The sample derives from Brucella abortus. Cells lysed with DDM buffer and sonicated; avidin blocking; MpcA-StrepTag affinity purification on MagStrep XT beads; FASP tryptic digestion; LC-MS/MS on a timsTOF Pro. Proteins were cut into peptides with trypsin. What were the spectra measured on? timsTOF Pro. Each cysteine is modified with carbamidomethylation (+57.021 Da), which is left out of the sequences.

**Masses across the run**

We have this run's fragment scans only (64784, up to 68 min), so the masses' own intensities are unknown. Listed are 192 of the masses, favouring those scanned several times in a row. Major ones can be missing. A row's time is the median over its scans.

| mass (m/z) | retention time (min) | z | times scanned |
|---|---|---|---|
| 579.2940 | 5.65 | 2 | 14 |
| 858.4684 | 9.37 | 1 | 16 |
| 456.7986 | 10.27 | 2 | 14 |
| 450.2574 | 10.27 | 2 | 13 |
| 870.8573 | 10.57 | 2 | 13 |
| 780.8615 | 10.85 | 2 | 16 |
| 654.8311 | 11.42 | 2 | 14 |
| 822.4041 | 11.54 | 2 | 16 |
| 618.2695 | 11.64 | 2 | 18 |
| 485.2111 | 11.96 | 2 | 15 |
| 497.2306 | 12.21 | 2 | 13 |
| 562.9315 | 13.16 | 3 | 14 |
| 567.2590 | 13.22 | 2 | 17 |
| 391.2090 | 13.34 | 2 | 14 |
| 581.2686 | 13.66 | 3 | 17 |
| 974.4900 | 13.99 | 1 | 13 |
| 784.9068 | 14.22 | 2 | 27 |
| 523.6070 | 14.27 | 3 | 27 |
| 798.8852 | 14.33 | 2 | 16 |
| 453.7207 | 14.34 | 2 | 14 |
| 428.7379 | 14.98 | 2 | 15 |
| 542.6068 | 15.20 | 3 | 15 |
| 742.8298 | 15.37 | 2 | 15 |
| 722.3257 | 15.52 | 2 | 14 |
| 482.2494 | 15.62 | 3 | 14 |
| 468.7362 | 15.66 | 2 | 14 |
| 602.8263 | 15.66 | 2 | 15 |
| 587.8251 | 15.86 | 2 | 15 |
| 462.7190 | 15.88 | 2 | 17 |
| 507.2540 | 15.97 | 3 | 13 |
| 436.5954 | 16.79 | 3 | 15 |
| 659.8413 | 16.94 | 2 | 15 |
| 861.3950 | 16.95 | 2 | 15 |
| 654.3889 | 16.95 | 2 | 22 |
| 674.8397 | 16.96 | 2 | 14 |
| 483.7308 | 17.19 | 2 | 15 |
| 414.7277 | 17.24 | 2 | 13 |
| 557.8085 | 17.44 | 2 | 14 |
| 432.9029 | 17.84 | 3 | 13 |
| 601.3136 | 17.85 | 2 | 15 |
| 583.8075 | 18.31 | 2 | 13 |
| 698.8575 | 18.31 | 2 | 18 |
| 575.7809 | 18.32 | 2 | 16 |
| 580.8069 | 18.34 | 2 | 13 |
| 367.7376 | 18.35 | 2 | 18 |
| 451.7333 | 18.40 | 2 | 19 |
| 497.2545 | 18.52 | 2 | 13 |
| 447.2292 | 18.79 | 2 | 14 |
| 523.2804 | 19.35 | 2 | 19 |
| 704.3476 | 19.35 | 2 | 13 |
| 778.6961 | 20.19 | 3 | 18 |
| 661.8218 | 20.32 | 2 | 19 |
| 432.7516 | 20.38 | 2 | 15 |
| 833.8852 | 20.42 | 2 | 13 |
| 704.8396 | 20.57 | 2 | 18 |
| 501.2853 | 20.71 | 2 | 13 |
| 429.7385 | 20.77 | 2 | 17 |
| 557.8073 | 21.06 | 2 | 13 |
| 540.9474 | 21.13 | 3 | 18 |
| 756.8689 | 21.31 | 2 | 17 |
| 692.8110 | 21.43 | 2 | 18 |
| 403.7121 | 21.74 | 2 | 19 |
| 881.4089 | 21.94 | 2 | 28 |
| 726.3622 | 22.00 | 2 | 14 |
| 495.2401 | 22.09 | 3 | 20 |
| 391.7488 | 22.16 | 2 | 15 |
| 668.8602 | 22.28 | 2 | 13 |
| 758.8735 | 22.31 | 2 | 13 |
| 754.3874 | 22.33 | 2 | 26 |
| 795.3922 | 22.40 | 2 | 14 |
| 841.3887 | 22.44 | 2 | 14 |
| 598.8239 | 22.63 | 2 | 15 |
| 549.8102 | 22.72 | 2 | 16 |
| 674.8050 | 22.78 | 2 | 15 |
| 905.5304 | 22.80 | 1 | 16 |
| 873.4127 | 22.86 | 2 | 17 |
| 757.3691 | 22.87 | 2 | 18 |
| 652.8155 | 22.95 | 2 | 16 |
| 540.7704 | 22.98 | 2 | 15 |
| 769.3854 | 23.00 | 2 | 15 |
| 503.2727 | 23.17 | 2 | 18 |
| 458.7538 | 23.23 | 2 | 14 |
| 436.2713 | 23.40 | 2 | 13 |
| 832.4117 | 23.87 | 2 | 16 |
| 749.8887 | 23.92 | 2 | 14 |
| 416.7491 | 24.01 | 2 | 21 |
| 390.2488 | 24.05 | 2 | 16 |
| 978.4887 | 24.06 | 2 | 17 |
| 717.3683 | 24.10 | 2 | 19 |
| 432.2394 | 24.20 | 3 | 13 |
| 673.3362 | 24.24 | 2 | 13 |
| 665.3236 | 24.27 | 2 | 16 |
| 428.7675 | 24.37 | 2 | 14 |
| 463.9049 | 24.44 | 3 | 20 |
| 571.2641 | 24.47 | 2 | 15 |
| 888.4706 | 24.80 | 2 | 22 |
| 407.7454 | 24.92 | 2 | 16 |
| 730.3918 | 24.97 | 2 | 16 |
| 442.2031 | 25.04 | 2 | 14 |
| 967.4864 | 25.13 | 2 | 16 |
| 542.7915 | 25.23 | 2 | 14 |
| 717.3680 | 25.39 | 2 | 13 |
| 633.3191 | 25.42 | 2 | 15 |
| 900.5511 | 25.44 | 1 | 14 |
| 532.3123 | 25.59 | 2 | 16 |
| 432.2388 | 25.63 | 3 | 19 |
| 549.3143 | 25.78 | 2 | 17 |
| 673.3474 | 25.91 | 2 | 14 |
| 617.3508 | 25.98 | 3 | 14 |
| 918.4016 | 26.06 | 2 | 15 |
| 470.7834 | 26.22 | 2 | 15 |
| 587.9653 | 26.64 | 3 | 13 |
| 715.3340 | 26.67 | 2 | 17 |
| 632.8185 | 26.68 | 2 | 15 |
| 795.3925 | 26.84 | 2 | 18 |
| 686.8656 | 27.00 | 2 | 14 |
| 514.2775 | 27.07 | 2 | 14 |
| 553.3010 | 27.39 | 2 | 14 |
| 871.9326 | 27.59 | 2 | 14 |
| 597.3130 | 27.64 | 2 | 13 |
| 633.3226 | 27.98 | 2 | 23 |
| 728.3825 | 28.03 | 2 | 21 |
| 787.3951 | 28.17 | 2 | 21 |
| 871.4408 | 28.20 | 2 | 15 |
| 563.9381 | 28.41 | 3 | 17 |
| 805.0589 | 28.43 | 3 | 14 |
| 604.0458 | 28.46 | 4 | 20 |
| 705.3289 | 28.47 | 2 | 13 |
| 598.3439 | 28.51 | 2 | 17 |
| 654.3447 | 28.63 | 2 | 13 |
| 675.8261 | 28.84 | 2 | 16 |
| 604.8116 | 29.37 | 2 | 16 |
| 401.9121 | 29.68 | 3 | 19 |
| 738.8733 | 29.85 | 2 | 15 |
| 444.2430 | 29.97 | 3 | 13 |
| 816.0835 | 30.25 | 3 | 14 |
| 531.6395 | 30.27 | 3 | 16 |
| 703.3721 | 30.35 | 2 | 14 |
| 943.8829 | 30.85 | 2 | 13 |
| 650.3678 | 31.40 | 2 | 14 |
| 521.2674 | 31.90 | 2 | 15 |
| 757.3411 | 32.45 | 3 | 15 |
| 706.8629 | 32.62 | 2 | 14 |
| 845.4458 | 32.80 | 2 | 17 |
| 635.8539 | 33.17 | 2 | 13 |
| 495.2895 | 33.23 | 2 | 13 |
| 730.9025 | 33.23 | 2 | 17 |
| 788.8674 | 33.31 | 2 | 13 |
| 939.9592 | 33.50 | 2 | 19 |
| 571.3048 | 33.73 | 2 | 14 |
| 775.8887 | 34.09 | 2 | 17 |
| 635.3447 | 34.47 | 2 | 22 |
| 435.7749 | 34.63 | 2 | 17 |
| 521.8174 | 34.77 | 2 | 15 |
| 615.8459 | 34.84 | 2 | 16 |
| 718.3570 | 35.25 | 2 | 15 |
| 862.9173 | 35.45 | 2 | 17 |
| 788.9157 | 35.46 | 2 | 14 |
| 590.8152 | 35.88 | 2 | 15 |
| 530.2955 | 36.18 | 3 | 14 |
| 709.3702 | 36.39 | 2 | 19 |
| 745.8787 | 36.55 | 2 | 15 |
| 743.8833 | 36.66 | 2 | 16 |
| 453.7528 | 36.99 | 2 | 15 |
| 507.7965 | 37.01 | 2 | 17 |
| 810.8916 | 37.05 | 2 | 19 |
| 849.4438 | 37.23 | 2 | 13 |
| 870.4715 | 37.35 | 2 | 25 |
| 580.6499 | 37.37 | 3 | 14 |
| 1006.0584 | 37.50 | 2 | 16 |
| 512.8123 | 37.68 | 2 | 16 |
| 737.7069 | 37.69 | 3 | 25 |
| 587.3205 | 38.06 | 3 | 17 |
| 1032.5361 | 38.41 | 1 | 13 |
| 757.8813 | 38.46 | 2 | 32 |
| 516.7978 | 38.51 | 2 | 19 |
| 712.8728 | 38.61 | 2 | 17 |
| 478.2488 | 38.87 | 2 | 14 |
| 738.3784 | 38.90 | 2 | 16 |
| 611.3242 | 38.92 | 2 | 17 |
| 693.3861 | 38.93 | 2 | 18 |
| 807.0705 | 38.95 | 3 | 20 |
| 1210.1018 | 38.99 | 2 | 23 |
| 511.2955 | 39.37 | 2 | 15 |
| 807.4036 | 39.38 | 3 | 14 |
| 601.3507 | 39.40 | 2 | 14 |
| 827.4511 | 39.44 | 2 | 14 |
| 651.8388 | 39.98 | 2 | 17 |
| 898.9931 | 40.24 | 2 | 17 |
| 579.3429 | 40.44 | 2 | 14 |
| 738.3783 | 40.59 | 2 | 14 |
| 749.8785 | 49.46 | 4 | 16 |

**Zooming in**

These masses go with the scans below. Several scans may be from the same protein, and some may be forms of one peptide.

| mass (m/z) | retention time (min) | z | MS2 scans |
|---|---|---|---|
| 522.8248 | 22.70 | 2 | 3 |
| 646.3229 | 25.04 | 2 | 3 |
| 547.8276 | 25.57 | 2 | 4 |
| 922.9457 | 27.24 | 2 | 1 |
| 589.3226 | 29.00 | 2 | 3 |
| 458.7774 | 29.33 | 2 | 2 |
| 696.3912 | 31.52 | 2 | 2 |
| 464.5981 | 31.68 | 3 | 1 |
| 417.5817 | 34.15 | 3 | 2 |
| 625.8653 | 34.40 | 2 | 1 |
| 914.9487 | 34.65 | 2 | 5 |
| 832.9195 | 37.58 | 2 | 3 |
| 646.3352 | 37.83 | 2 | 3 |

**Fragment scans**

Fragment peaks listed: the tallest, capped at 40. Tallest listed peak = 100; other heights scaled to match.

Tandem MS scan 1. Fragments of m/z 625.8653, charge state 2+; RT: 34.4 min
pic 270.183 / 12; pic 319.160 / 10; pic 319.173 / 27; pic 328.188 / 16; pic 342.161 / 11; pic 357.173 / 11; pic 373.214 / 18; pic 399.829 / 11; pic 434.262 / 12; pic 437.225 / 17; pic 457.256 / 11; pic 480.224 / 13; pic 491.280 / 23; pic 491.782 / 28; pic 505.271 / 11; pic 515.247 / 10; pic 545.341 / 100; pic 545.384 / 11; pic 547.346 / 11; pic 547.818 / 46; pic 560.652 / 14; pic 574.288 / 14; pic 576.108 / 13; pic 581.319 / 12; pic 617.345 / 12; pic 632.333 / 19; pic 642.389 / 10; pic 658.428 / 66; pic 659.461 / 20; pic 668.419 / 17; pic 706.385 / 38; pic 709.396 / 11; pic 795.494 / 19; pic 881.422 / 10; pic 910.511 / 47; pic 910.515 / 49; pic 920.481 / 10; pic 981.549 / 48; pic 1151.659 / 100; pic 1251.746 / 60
Ranked matches:
#1 VGLADHLIIGSR (very strong, 99%)
Annotation:
m/z 545.341: y5
m/z 1151.659: y11
m/z 658.428: y6
m/z 981.549: y9
m/z 910.511: y8
m/z 547.818: y10^2
m/z 706.385: b7
m/z 491.782: y9^2 isotope
m/z 319.173: y3
m/z 491.280: y9^2
m/z 795.494: y7
m/z 270.183: b3
m/z 617.345: p-17^2

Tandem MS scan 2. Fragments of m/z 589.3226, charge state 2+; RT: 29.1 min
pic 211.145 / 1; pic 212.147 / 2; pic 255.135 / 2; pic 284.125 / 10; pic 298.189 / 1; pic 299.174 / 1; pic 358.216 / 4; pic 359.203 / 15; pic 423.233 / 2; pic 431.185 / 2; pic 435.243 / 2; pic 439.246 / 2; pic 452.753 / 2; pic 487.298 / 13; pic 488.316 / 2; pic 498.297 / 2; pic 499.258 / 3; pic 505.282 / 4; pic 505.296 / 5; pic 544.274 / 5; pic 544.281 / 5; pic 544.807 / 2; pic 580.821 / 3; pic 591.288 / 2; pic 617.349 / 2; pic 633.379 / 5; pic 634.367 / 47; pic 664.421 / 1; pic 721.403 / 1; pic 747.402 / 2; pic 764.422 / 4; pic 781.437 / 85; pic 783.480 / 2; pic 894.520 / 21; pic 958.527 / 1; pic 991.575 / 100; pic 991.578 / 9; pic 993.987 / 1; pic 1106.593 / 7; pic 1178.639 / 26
Ranked matches:
#1 ADPIFFKPSR (very strong, 99%)
Annotation:
m/z 991.575: y8
m/z 781.437: y6
m/z 634.367: y5
m/z 894.520: y7
m/z 359.203: y3
m/z 487.298: y4
m/z 284.125: b3
m/z 1106.593: y9
m/z 544.274: b5
m/z 633.379: int PIFFK
m/z 505.282: int PIFF
m/z 358.216: int PIF
m/z 764.422: y6-17
m/z 439.246: y7-17^2
m/z 617.349: y5-17
m/z 544.807: y9-18^2
m/z 211.145: int PI

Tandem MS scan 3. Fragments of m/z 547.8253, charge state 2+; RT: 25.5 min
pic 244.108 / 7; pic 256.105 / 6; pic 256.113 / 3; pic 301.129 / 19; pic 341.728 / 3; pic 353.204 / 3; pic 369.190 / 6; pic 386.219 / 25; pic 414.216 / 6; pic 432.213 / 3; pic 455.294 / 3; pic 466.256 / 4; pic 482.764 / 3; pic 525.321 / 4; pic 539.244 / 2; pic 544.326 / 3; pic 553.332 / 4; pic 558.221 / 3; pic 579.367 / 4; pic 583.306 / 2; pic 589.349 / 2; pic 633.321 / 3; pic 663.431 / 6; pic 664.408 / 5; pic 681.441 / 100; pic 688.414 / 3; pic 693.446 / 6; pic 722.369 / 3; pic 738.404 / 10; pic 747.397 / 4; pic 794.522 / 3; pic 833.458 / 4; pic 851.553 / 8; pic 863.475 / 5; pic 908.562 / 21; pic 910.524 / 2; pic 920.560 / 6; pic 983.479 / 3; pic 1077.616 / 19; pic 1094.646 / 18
Ranked matches:
#1 WGGIPARPIK (very strong, 99%)
Annotation:
m/z 681.441: y6
m/z 386.219: a4
m/z 908.562: y9
m/z 301.129: b3
m/z 1094.646: p
m/z 738.404: b7
m/z 851.553: y8
m/z 244.108: b2
m/z 414.216: b4
m/z 664.408: y6-17
m/z 466.256: b9-17^2
m/z 794.522: y7

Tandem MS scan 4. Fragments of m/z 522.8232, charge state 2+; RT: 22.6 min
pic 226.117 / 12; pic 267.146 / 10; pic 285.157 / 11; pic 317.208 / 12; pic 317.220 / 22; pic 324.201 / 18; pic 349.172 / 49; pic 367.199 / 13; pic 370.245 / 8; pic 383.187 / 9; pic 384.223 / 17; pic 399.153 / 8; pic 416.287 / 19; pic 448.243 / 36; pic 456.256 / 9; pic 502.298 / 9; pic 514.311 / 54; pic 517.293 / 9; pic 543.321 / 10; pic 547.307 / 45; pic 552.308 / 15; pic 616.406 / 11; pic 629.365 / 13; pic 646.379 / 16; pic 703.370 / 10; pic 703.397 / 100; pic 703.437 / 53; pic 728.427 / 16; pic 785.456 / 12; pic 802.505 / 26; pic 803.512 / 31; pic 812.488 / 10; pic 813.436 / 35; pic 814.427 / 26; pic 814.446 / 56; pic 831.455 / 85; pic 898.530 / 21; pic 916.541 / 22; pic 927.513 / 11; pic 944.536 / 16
Ranked matches:
#1 KNVSSLVGLK (very strong, 99%)
Annotation:
m/z 514.311: p-17^2
m/z 703.437: y7
m/z 802.505: y8
m/z 317.220: y3
m/z 916.541: y9
m/z 898.530: b9
m/z 416.287: y4
m/z 324.201: b3-18
m/z 384.223: b8-18^2
m/z 728.427: b7
m/z 629.365: b6
m/z 785.456: b8
m/z 226.117: b2-17
m/z 616.406: y6
Likely co-fragmented peptide: VLQGVVVSDK/2 at m/z 522.31, with y3 349.172, y4 448.243, y5 547.307, y6 646.379, y7 703.397, y8 831.455

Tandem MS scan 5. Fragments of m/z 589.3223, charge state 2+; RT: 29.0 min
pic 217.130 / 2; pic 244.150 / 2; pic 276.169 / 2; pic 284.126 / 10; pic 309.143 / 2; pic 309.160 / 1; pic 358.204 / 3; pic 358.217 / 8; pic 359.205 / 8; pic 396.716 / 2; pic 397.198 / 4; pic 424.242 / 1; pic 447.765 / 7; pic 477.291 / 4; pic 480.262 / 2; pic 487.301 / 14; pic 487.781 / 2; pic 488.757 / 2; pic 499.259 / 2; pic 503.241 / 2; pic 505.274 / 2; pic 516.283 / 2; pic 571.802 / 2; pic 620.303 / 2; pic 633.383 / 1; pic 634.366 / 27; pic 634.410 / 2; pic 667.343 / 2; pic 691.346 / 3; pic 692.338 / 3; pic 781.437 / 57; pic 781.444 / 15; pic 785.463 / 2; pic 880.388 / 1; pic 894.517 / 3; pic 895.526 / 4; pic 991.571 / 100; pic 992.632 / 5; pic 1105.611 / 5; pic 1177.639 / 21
Same precursor as scan 2 and at about the same time. Shared peaks include scan 2's b3, y3, y4, y5, y6, y7 and y8.
Ranked matches:
#1 ADPIFFKPSR (very strong, 99%)
Annotation:
m/z 991.571: y8
m/z 781.437: y6
m/z 634.366: y5
m/z 1177.639: p
m/z 487.301: y4
m/z 284.126: b3
m/z 359.205: y3
m/z 447.765: y7^2
m/z 691.346: b6
m/z 894.517: y7
m/z 487.781: y8-17^2
m/z 276.169: int FK

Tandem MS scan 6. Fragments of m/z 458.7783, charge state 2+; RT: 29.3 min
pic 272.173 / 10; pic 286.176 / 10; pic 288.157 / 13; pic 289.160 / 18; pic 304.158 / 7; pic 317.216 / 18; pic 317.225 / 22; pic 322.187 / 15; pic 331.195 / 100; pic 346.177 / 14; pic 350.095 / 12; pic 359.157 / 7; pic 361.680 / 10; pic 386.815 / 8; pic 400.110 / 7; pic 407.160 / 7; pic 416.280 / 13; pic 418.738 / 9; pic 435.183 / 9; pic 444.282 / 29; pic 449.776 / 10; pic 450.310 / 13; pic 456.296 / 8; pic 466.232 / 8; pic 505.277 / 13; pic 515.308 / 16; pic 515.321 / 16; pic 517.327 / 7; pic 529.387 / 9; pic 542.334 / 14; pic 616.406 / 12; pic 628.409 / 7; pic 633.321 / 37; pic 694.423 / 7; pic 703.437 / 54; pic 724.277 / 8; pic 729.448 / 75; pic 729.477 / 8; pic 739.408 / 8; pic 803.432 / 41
Compared with scan 4, the neutral mass is about 128.09 Da lighter. Recurring here: that scan's y3, y4, y6 and y7.
Ranked matches:
#1 NVSSLVGLK (very strong, 98%)
Annotation:
m/z 703.437: y7
m/z 317.216: y3
m/z 416.280: y4
m/z 616.406: y6
m/z 449.776: p-18^2
Likely co-fragmented peptide: SVTLALPSK/2 at m/z 458.28, with b3 288.157, y3 331.195, y4 444.282, y5 515.321, y7 729.448

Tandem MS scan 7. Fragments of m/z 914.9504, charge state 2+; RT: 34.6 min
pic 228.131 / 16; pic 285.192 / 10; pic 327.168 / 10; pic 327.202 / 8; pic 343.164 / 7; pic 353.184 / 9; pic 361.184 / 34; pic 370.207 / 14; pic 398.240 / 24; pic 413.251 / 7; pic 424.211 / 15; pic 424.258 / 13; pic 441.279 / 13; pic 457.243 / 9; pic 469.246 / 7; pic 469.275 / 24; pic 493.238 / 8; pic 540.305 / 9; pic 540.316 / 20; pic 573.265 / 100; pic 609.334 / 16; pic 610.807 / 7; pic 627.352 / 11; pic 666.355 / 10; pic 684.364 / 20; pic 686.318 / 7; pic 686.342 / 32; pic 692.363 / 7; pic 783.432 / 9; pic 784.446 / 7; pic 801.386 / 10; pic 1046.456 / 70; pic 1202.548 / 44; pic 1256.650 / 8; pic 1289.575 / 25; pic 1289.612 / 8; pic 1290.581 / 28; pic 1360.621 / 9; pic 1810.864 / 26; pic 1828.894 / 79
Ranked matches:
#1 VQVAAASGVMNDIPDGER (very strong, 99%)
Annotation:
m/z 573.265: y5
m/z 1828.894: p
m/z 1046.456: y9
m/z 1202.548: y11
m/z 361.184: y3
m/z 686.342: y6
m/z 1290.581: y12 isotope
m/z 1289.575: y12
m/z 398.240: b4
m/z 469.275: b5
m/z 540.316: b6
m/z 684.364: b8
m/z 228.131: b2
m/z 609.334: b7-18
m/z 370.207: int QVAA
m/z 441.279: a5
m/z 627.352: b7
m/z 666.355: b8-18
m/z 801.386: y7
m/z 1360.621: y13
m/z 783.432: b9
m/z 327.202: b3
m/z 1256.650: b13
m/z 343.164: int NDI

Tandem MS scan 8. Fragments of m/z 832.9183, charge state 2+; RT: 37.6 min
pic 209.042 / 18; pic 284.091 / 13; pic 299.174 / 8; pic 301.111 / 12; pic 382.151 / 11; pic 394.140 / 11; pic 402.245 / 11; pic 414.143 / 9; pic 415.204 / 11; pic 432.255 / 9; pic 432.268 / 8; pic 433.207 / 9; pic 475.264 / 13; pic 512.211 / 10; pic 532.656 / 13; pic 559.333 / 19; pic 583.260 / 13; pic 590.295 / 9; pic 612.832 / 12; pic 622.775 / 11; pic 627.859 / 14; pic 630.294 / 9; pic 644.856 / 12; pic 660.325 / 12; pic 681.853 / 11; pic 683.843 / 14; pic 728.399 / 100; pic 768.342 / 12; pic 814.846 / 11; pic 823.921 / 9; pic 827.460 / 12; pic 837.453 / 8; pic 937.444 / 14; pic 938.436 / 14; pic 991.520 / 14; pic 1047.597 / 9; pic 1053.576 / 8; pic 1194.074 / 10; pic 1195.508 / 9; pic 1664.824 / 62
Ranked matches:
#1 IGQDGFGYVPGAAGLDK (weak, 60%)
Annotation:
m/z 728.399: y8
m/z 683.843: y14^2
m/z 937.444: b9
m/z 827.460: y9
m/z 432.255: y4
m/z 823.921: p-18^2
m/z 299.174: b3

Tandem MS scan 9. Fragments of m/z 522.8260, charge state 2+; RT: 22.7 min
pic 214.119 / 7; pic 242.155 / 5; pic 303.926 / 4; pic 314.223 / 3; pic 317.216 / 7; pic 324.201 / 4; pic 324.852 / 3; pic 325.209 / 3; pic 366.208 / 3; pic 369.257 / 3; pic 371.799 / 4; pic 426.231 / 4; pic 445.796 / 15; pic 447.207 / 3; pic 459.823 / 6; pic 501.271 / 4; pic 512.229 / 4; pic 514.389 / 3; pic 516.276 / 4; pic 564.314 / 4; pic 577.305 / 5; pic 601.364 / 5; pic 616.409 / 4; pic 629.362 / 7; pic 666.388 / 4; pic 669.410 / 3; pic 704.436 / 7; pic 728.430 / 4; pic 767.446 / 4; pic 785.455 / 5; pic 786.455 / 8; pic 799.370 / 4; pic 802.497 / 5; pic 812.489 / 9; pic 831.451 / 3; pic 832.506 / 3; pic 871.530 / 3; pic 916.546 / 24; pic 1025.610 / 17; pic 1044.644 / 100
The same precursor as scan 4 and at about the same time. Shared peaks include scan 4's b6, b7, b8, y3, y6, y8 and y9.
Ranked matches:
#1 KNVSSLVGLK (very strong, 99%)
Annotation:
m/z 1044.644: p
m/z 916.546: y9
m/z 317.216: y3
m/z 629.362: b6
m/z 601.364: a6
m/z 802.497: y8
m/z 785.455: b8
m/z 728.430: b7
m/z 324.201: b3-18
m/z 767.446: b8-18
m/z 516.276: b5
m/z 616.409: y6
m/z 314.223: a3

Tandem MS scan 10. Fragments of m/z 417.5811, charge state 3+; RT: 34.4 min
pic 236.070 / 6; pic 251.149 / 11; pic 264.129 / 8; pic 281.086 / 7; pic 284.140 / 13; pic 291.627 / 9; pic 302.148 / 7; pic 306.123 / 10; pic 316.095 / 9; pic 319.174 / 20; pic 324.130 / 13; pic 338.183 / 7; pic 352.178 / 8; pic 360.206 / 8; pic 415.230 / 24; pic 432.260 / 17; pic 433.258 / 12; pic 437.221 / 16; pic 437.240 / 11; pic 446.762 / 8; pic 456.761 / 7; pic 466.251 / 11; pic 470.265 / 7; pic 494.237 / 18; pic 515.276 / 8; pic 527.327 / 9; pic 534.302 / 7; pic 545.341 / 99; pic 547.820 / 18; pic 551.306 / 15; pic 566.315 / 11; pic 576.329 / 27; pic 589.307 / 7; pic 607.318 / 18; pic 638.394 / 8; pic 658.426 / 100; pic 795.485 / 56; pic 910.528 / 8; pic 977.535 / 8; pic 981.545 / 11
Same neutral mass as scan 1, in a different charge state and at about the same time. Shared peaks include scan 1's y3, y5, y6, y7, y8, y9 and y10^2.
Ranked matches:
#1 VGLADHLIIGSR (very strong, 99%)
Annotation:
m/z 658.426: y6
m/z 545.341: y5
m/z 795.485: y7
m/z 576.329: y11^2
m/z 415.230: y4-17
m/z 319.174: y3
m/z 547.820: y10^2
m/z 432.260: y4
m/z 324.130: int ADH
m/z 981.545: y9
m/z 251.149: int HL
m/z 527.327: y5-18
m/z 910.528: y8
m/z 446.762: y8-18^2
m/z 302.148: y3-17

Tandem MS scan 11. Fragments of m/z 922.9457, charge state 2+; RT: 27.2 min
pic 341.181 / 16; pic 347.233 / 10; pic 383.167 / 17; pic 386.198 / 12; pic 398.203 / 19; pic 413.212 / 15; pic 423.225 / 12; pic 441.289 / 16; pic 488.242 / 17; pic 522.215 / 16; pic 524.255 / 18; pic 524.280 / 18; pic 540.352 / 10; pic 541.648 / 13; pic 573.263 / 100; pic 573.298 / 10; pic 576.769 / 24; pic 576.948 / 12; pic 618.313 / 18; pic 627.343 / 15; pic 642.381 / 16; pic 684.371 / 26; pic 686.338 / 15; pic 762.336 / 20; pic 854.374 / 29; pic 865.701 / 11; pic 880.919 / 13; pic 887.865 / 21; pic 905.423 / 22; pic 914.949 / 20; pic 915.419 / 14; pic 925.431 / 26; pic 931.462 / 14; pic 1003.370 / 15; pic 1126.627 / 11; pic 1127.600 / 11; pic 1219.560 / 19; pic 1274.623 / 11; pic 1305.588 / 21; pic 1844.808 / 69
Compared with scan 7, the neutral mass is about 15.99 Da heavier. Shared peaks include that scan's b7, b8, y5 and y6. Shifted by that mass: that scan's y12 to 1305.588.
Ranked matches:
#1 VQVAAASGVM[Oxidation]NDIPDGER (strong, 90%)
Annotation:
m/z 573.263: y5
m/z 684.371: b8
m/z 1305.588: y12
m/z 627.343: b7
m/z 686.338: y6
m/z 915.419: y8

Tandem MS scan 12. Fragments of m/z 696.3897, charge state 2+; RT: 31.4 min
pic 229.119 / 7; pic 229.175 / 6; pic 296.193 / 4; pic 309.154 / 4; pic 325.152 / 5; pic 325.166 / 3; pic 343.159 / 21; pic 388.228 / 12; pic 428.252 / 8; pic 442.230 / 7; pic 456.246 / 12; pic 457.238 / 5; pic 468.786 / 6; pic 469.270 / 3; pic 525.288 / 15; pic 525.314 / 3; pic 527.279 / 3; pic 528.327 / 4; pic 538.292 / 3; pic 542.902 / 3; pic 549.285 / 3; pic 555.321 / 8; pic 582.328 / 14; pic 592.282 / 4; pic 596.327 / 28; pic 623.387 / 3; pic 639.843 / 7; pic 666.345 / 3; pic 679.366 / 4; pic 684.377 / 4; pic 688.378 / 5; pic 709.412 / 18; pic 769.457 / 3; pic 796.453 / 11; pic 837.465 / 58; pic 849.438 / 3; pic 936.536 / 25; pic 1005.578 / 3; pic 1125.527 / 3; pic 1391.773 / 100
Ranked matches:
#1 IDNLVQIAHNVR (very strong, 99%)
Annotation:
m/z 1391.773: p
m/z 837.465: y7
m/z 596.327: y5
m/z 936.536: y8
m/z 343.159: b3
m/z 709.412: y6
m/z 525.288: y4
m/z 582.328: y10^2
m/z 388.228: y3
m/z 456.246: b4
m/z 796.453: b7
m/z 555.321: b5
m/z 428.252: a4
m/z 229.119: b2
m/z 639.843: y11^2
m/z 442.230: int DNLV
m/z 325.152: b3-18
m/z 525.314: y9^2
m/z 666.345: b6-17
m/z 538.292: b5-17

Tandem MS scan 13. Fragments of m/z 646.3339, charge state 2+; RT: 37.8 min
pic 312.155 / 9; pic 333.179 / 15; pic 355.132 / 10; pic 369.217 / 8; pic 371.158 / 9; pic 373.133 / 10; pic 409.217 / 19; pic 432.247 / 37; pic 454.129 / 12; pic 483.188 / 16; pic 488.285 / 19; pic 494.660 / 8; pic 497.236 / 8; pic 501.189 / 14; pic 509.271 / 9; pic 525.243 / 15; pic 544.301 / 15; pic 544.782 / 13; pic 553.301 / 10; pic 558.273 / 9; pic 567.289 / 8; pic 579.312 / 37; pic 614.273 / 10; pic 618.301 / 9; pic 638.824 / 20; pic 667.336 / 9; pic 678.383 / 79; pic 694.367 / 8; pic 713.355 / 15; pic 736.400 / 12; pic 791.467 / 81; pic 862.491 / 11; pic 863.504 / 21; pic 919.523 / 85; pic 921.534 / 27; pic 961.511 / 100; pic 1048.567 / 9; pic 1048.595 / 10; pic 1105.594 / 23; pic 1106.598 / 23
Ranked matches:
#1 DAGEGALVFVEGK (very strong, 99%)
Annotation:
m/z 919.523: y9
m/z 791.467: y7
m/z 678.383: y6
m/z 579.312: y5
m/z 432.247: y4
m/z 1106.598: y11 isotope
m/z 1105.594: y11
m/z 483.188: b6-18
m/z 713.355: b8
m/z 333.179: y3
m/z 544.301: y11-18^2
m/z 501.189: b6
m/z 544.782: y11-17^2
m/z 862.491: y8
m/z 373.133: b4
m/z 553.301: y11^2
m/z 614.273: b7
m/z 1048.567: y10

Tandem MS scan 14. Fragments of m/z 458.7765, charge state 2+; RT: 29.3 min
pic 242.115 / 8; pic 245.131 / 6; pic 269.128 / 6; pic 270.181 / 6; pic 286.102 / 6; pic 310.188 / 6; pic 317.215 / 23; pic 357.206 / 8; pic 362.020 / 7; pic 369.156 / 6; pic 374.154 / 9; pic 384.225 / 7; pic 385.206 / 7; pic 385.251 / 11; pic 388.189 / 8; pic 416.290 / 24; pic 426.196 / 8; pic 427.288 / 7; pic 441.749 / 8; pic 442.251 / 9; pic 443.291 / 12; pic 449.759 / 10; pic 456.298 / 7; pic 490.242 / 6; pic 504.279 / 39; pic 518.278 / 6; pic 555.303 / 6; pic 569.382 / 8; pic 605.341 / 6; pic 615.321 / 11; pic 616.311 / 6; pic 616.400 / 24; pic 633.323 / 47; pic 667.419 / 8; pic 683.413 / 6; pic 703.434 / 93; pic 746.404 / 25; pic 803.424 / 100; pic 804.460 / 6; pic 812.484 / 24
Same precursor as scan 6 and at about the same time. Recurring here: that scan's y3, y4, y6 and y7.
Ranked matches:
#1 NVSSLVGLK (very strong, 99%)
Annotation:
m/z 703.434: y7
m/z 416.290: y4
m/z 616.400: y6
m/z 317.215: y3
m/z 388.189: b4
m/z 270.181: int LVG
Likely co-fragmented peptide: LGIESLER/2 at m/z 458.76, with y4 504.279, y5 633.323, y6 746.404, y7 803.424

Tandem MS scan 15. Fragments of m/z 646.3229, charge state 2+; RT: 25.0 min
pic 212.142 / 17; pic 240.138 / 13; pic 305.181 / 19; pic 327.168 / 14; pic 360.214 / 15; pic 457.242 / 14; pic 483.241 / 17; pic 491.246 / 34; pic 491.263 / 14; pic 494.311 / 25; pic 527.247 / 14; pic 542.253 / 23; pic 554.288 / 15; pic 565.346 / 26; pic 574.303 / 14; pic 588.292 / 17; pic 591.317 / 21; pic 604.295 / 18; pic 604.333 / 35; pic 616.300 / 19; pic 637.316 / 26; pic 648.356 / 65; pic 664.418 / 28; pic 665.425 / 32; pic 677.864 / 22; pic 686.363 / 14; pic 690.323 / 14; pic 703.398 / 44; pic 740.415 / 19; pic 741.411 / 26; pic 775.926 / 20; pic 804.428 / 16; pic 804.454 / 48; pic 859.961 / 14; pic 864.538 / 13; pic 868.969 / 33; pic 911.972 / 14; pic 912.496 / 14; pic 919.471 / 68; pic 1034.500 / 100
Ranked matches:
#1 GSLDDTVIGEGTK (very strong, 99%)
Annotation:
m/z 1034.500: y10
m/z 919.471: y9
m/z 804.454: y8
m/z 703.398: y7
m/z 604.333: y6
m/z 491.246: y5
m/z 637.316: p-18^2
m/z 305.181: y3
m/z 574.303: y11^2
m/z 686.363: y7-17
m/z 240.138: b3-18
Likely co-fragmented peptide: LSANADGKVSETVVAPHLK/3 at m/z 646.02, with b5 457.242, y4 494.311, y5 565.346, y6 664.418

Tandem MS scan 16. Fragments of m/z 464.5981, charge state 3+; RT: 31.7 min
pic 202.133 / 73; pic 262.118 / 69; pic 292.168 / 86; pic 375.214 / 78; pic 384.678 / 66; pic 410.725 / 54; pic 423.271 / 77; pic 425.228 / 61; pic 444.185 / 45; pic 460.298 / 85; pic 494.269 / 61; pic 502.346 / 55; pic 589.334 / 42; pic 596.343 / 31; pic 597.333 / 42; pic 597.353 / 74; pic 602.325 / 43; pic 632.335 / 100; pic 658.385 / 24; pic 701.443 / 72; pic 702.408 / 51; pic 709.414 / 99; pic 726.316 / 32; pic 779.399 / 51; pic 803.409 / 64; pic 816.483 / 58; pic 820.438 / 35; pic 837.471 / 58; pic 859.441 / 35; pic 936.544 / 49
Same neutral mass as scan 12, at another charge and at about the same time. The peaks in common include scan 12's y6, y7 and y8.
Ranked matches:
#1 IDNLVQIAHNVR (strong, 90%)
Annotation:
m/z 709.414: y6
m/z 494.269: b9-17^2
m/z 837.471: y7
m/z 410.725: y7-17^2
m/z 936.544: y8
m/z 820.438: y7-17

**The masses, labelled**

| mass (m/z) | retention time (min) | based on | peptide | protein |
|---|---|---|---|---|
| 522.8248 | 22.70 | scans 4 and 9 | KNVSSLVGLK | lpxD |
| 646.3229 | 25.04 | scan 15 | GSLDDTVIGEGTK | lpxD |
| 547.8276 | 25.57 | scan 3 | WGGIPARPIK | lpxD |
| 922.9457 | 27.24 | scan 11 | VQVAAASGVM[Oxidation]NDIPDGER | lpxD |
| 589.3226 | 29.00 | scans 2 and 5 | ADPIFFKPSR | lpxD |
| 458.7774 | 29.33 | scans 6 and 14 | NVSSLVGLK | lpxD |
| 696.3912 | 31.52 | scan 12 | IDNLVQIAHNVR | lpxD |
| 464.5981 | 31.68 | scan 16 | IDNLVQIAHNVR | lpxD |
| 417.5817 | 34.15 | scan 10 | VGLADHLIIGSR | lpxD |
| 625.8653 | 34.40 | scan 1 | VGLADHLIIGSR | lpxD |
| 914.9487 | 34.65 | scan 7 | VQVAAASGVMNDIPDGER | lpxD |
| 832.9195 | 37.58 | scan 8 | IGQDGFGYVPGAAGLDK (uncertain) | lpxD, if the peptide is right |
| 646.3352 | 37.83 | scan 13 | DAGEGALVFVEGK | lpxD |

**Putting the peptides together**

- Scans 1, 2, 3, 4, 5, 6, 7, 9, 10, 11, 12, 13, 14, 15 and 16: 9 peptides of UDP-3-O-acylglucosamine N-acyltransferase (lpxD, P0C111). These scans cover residues 2-11, 44-66, 236-260 and 289-328 of its 351 residues. Scan 8 may belong here too.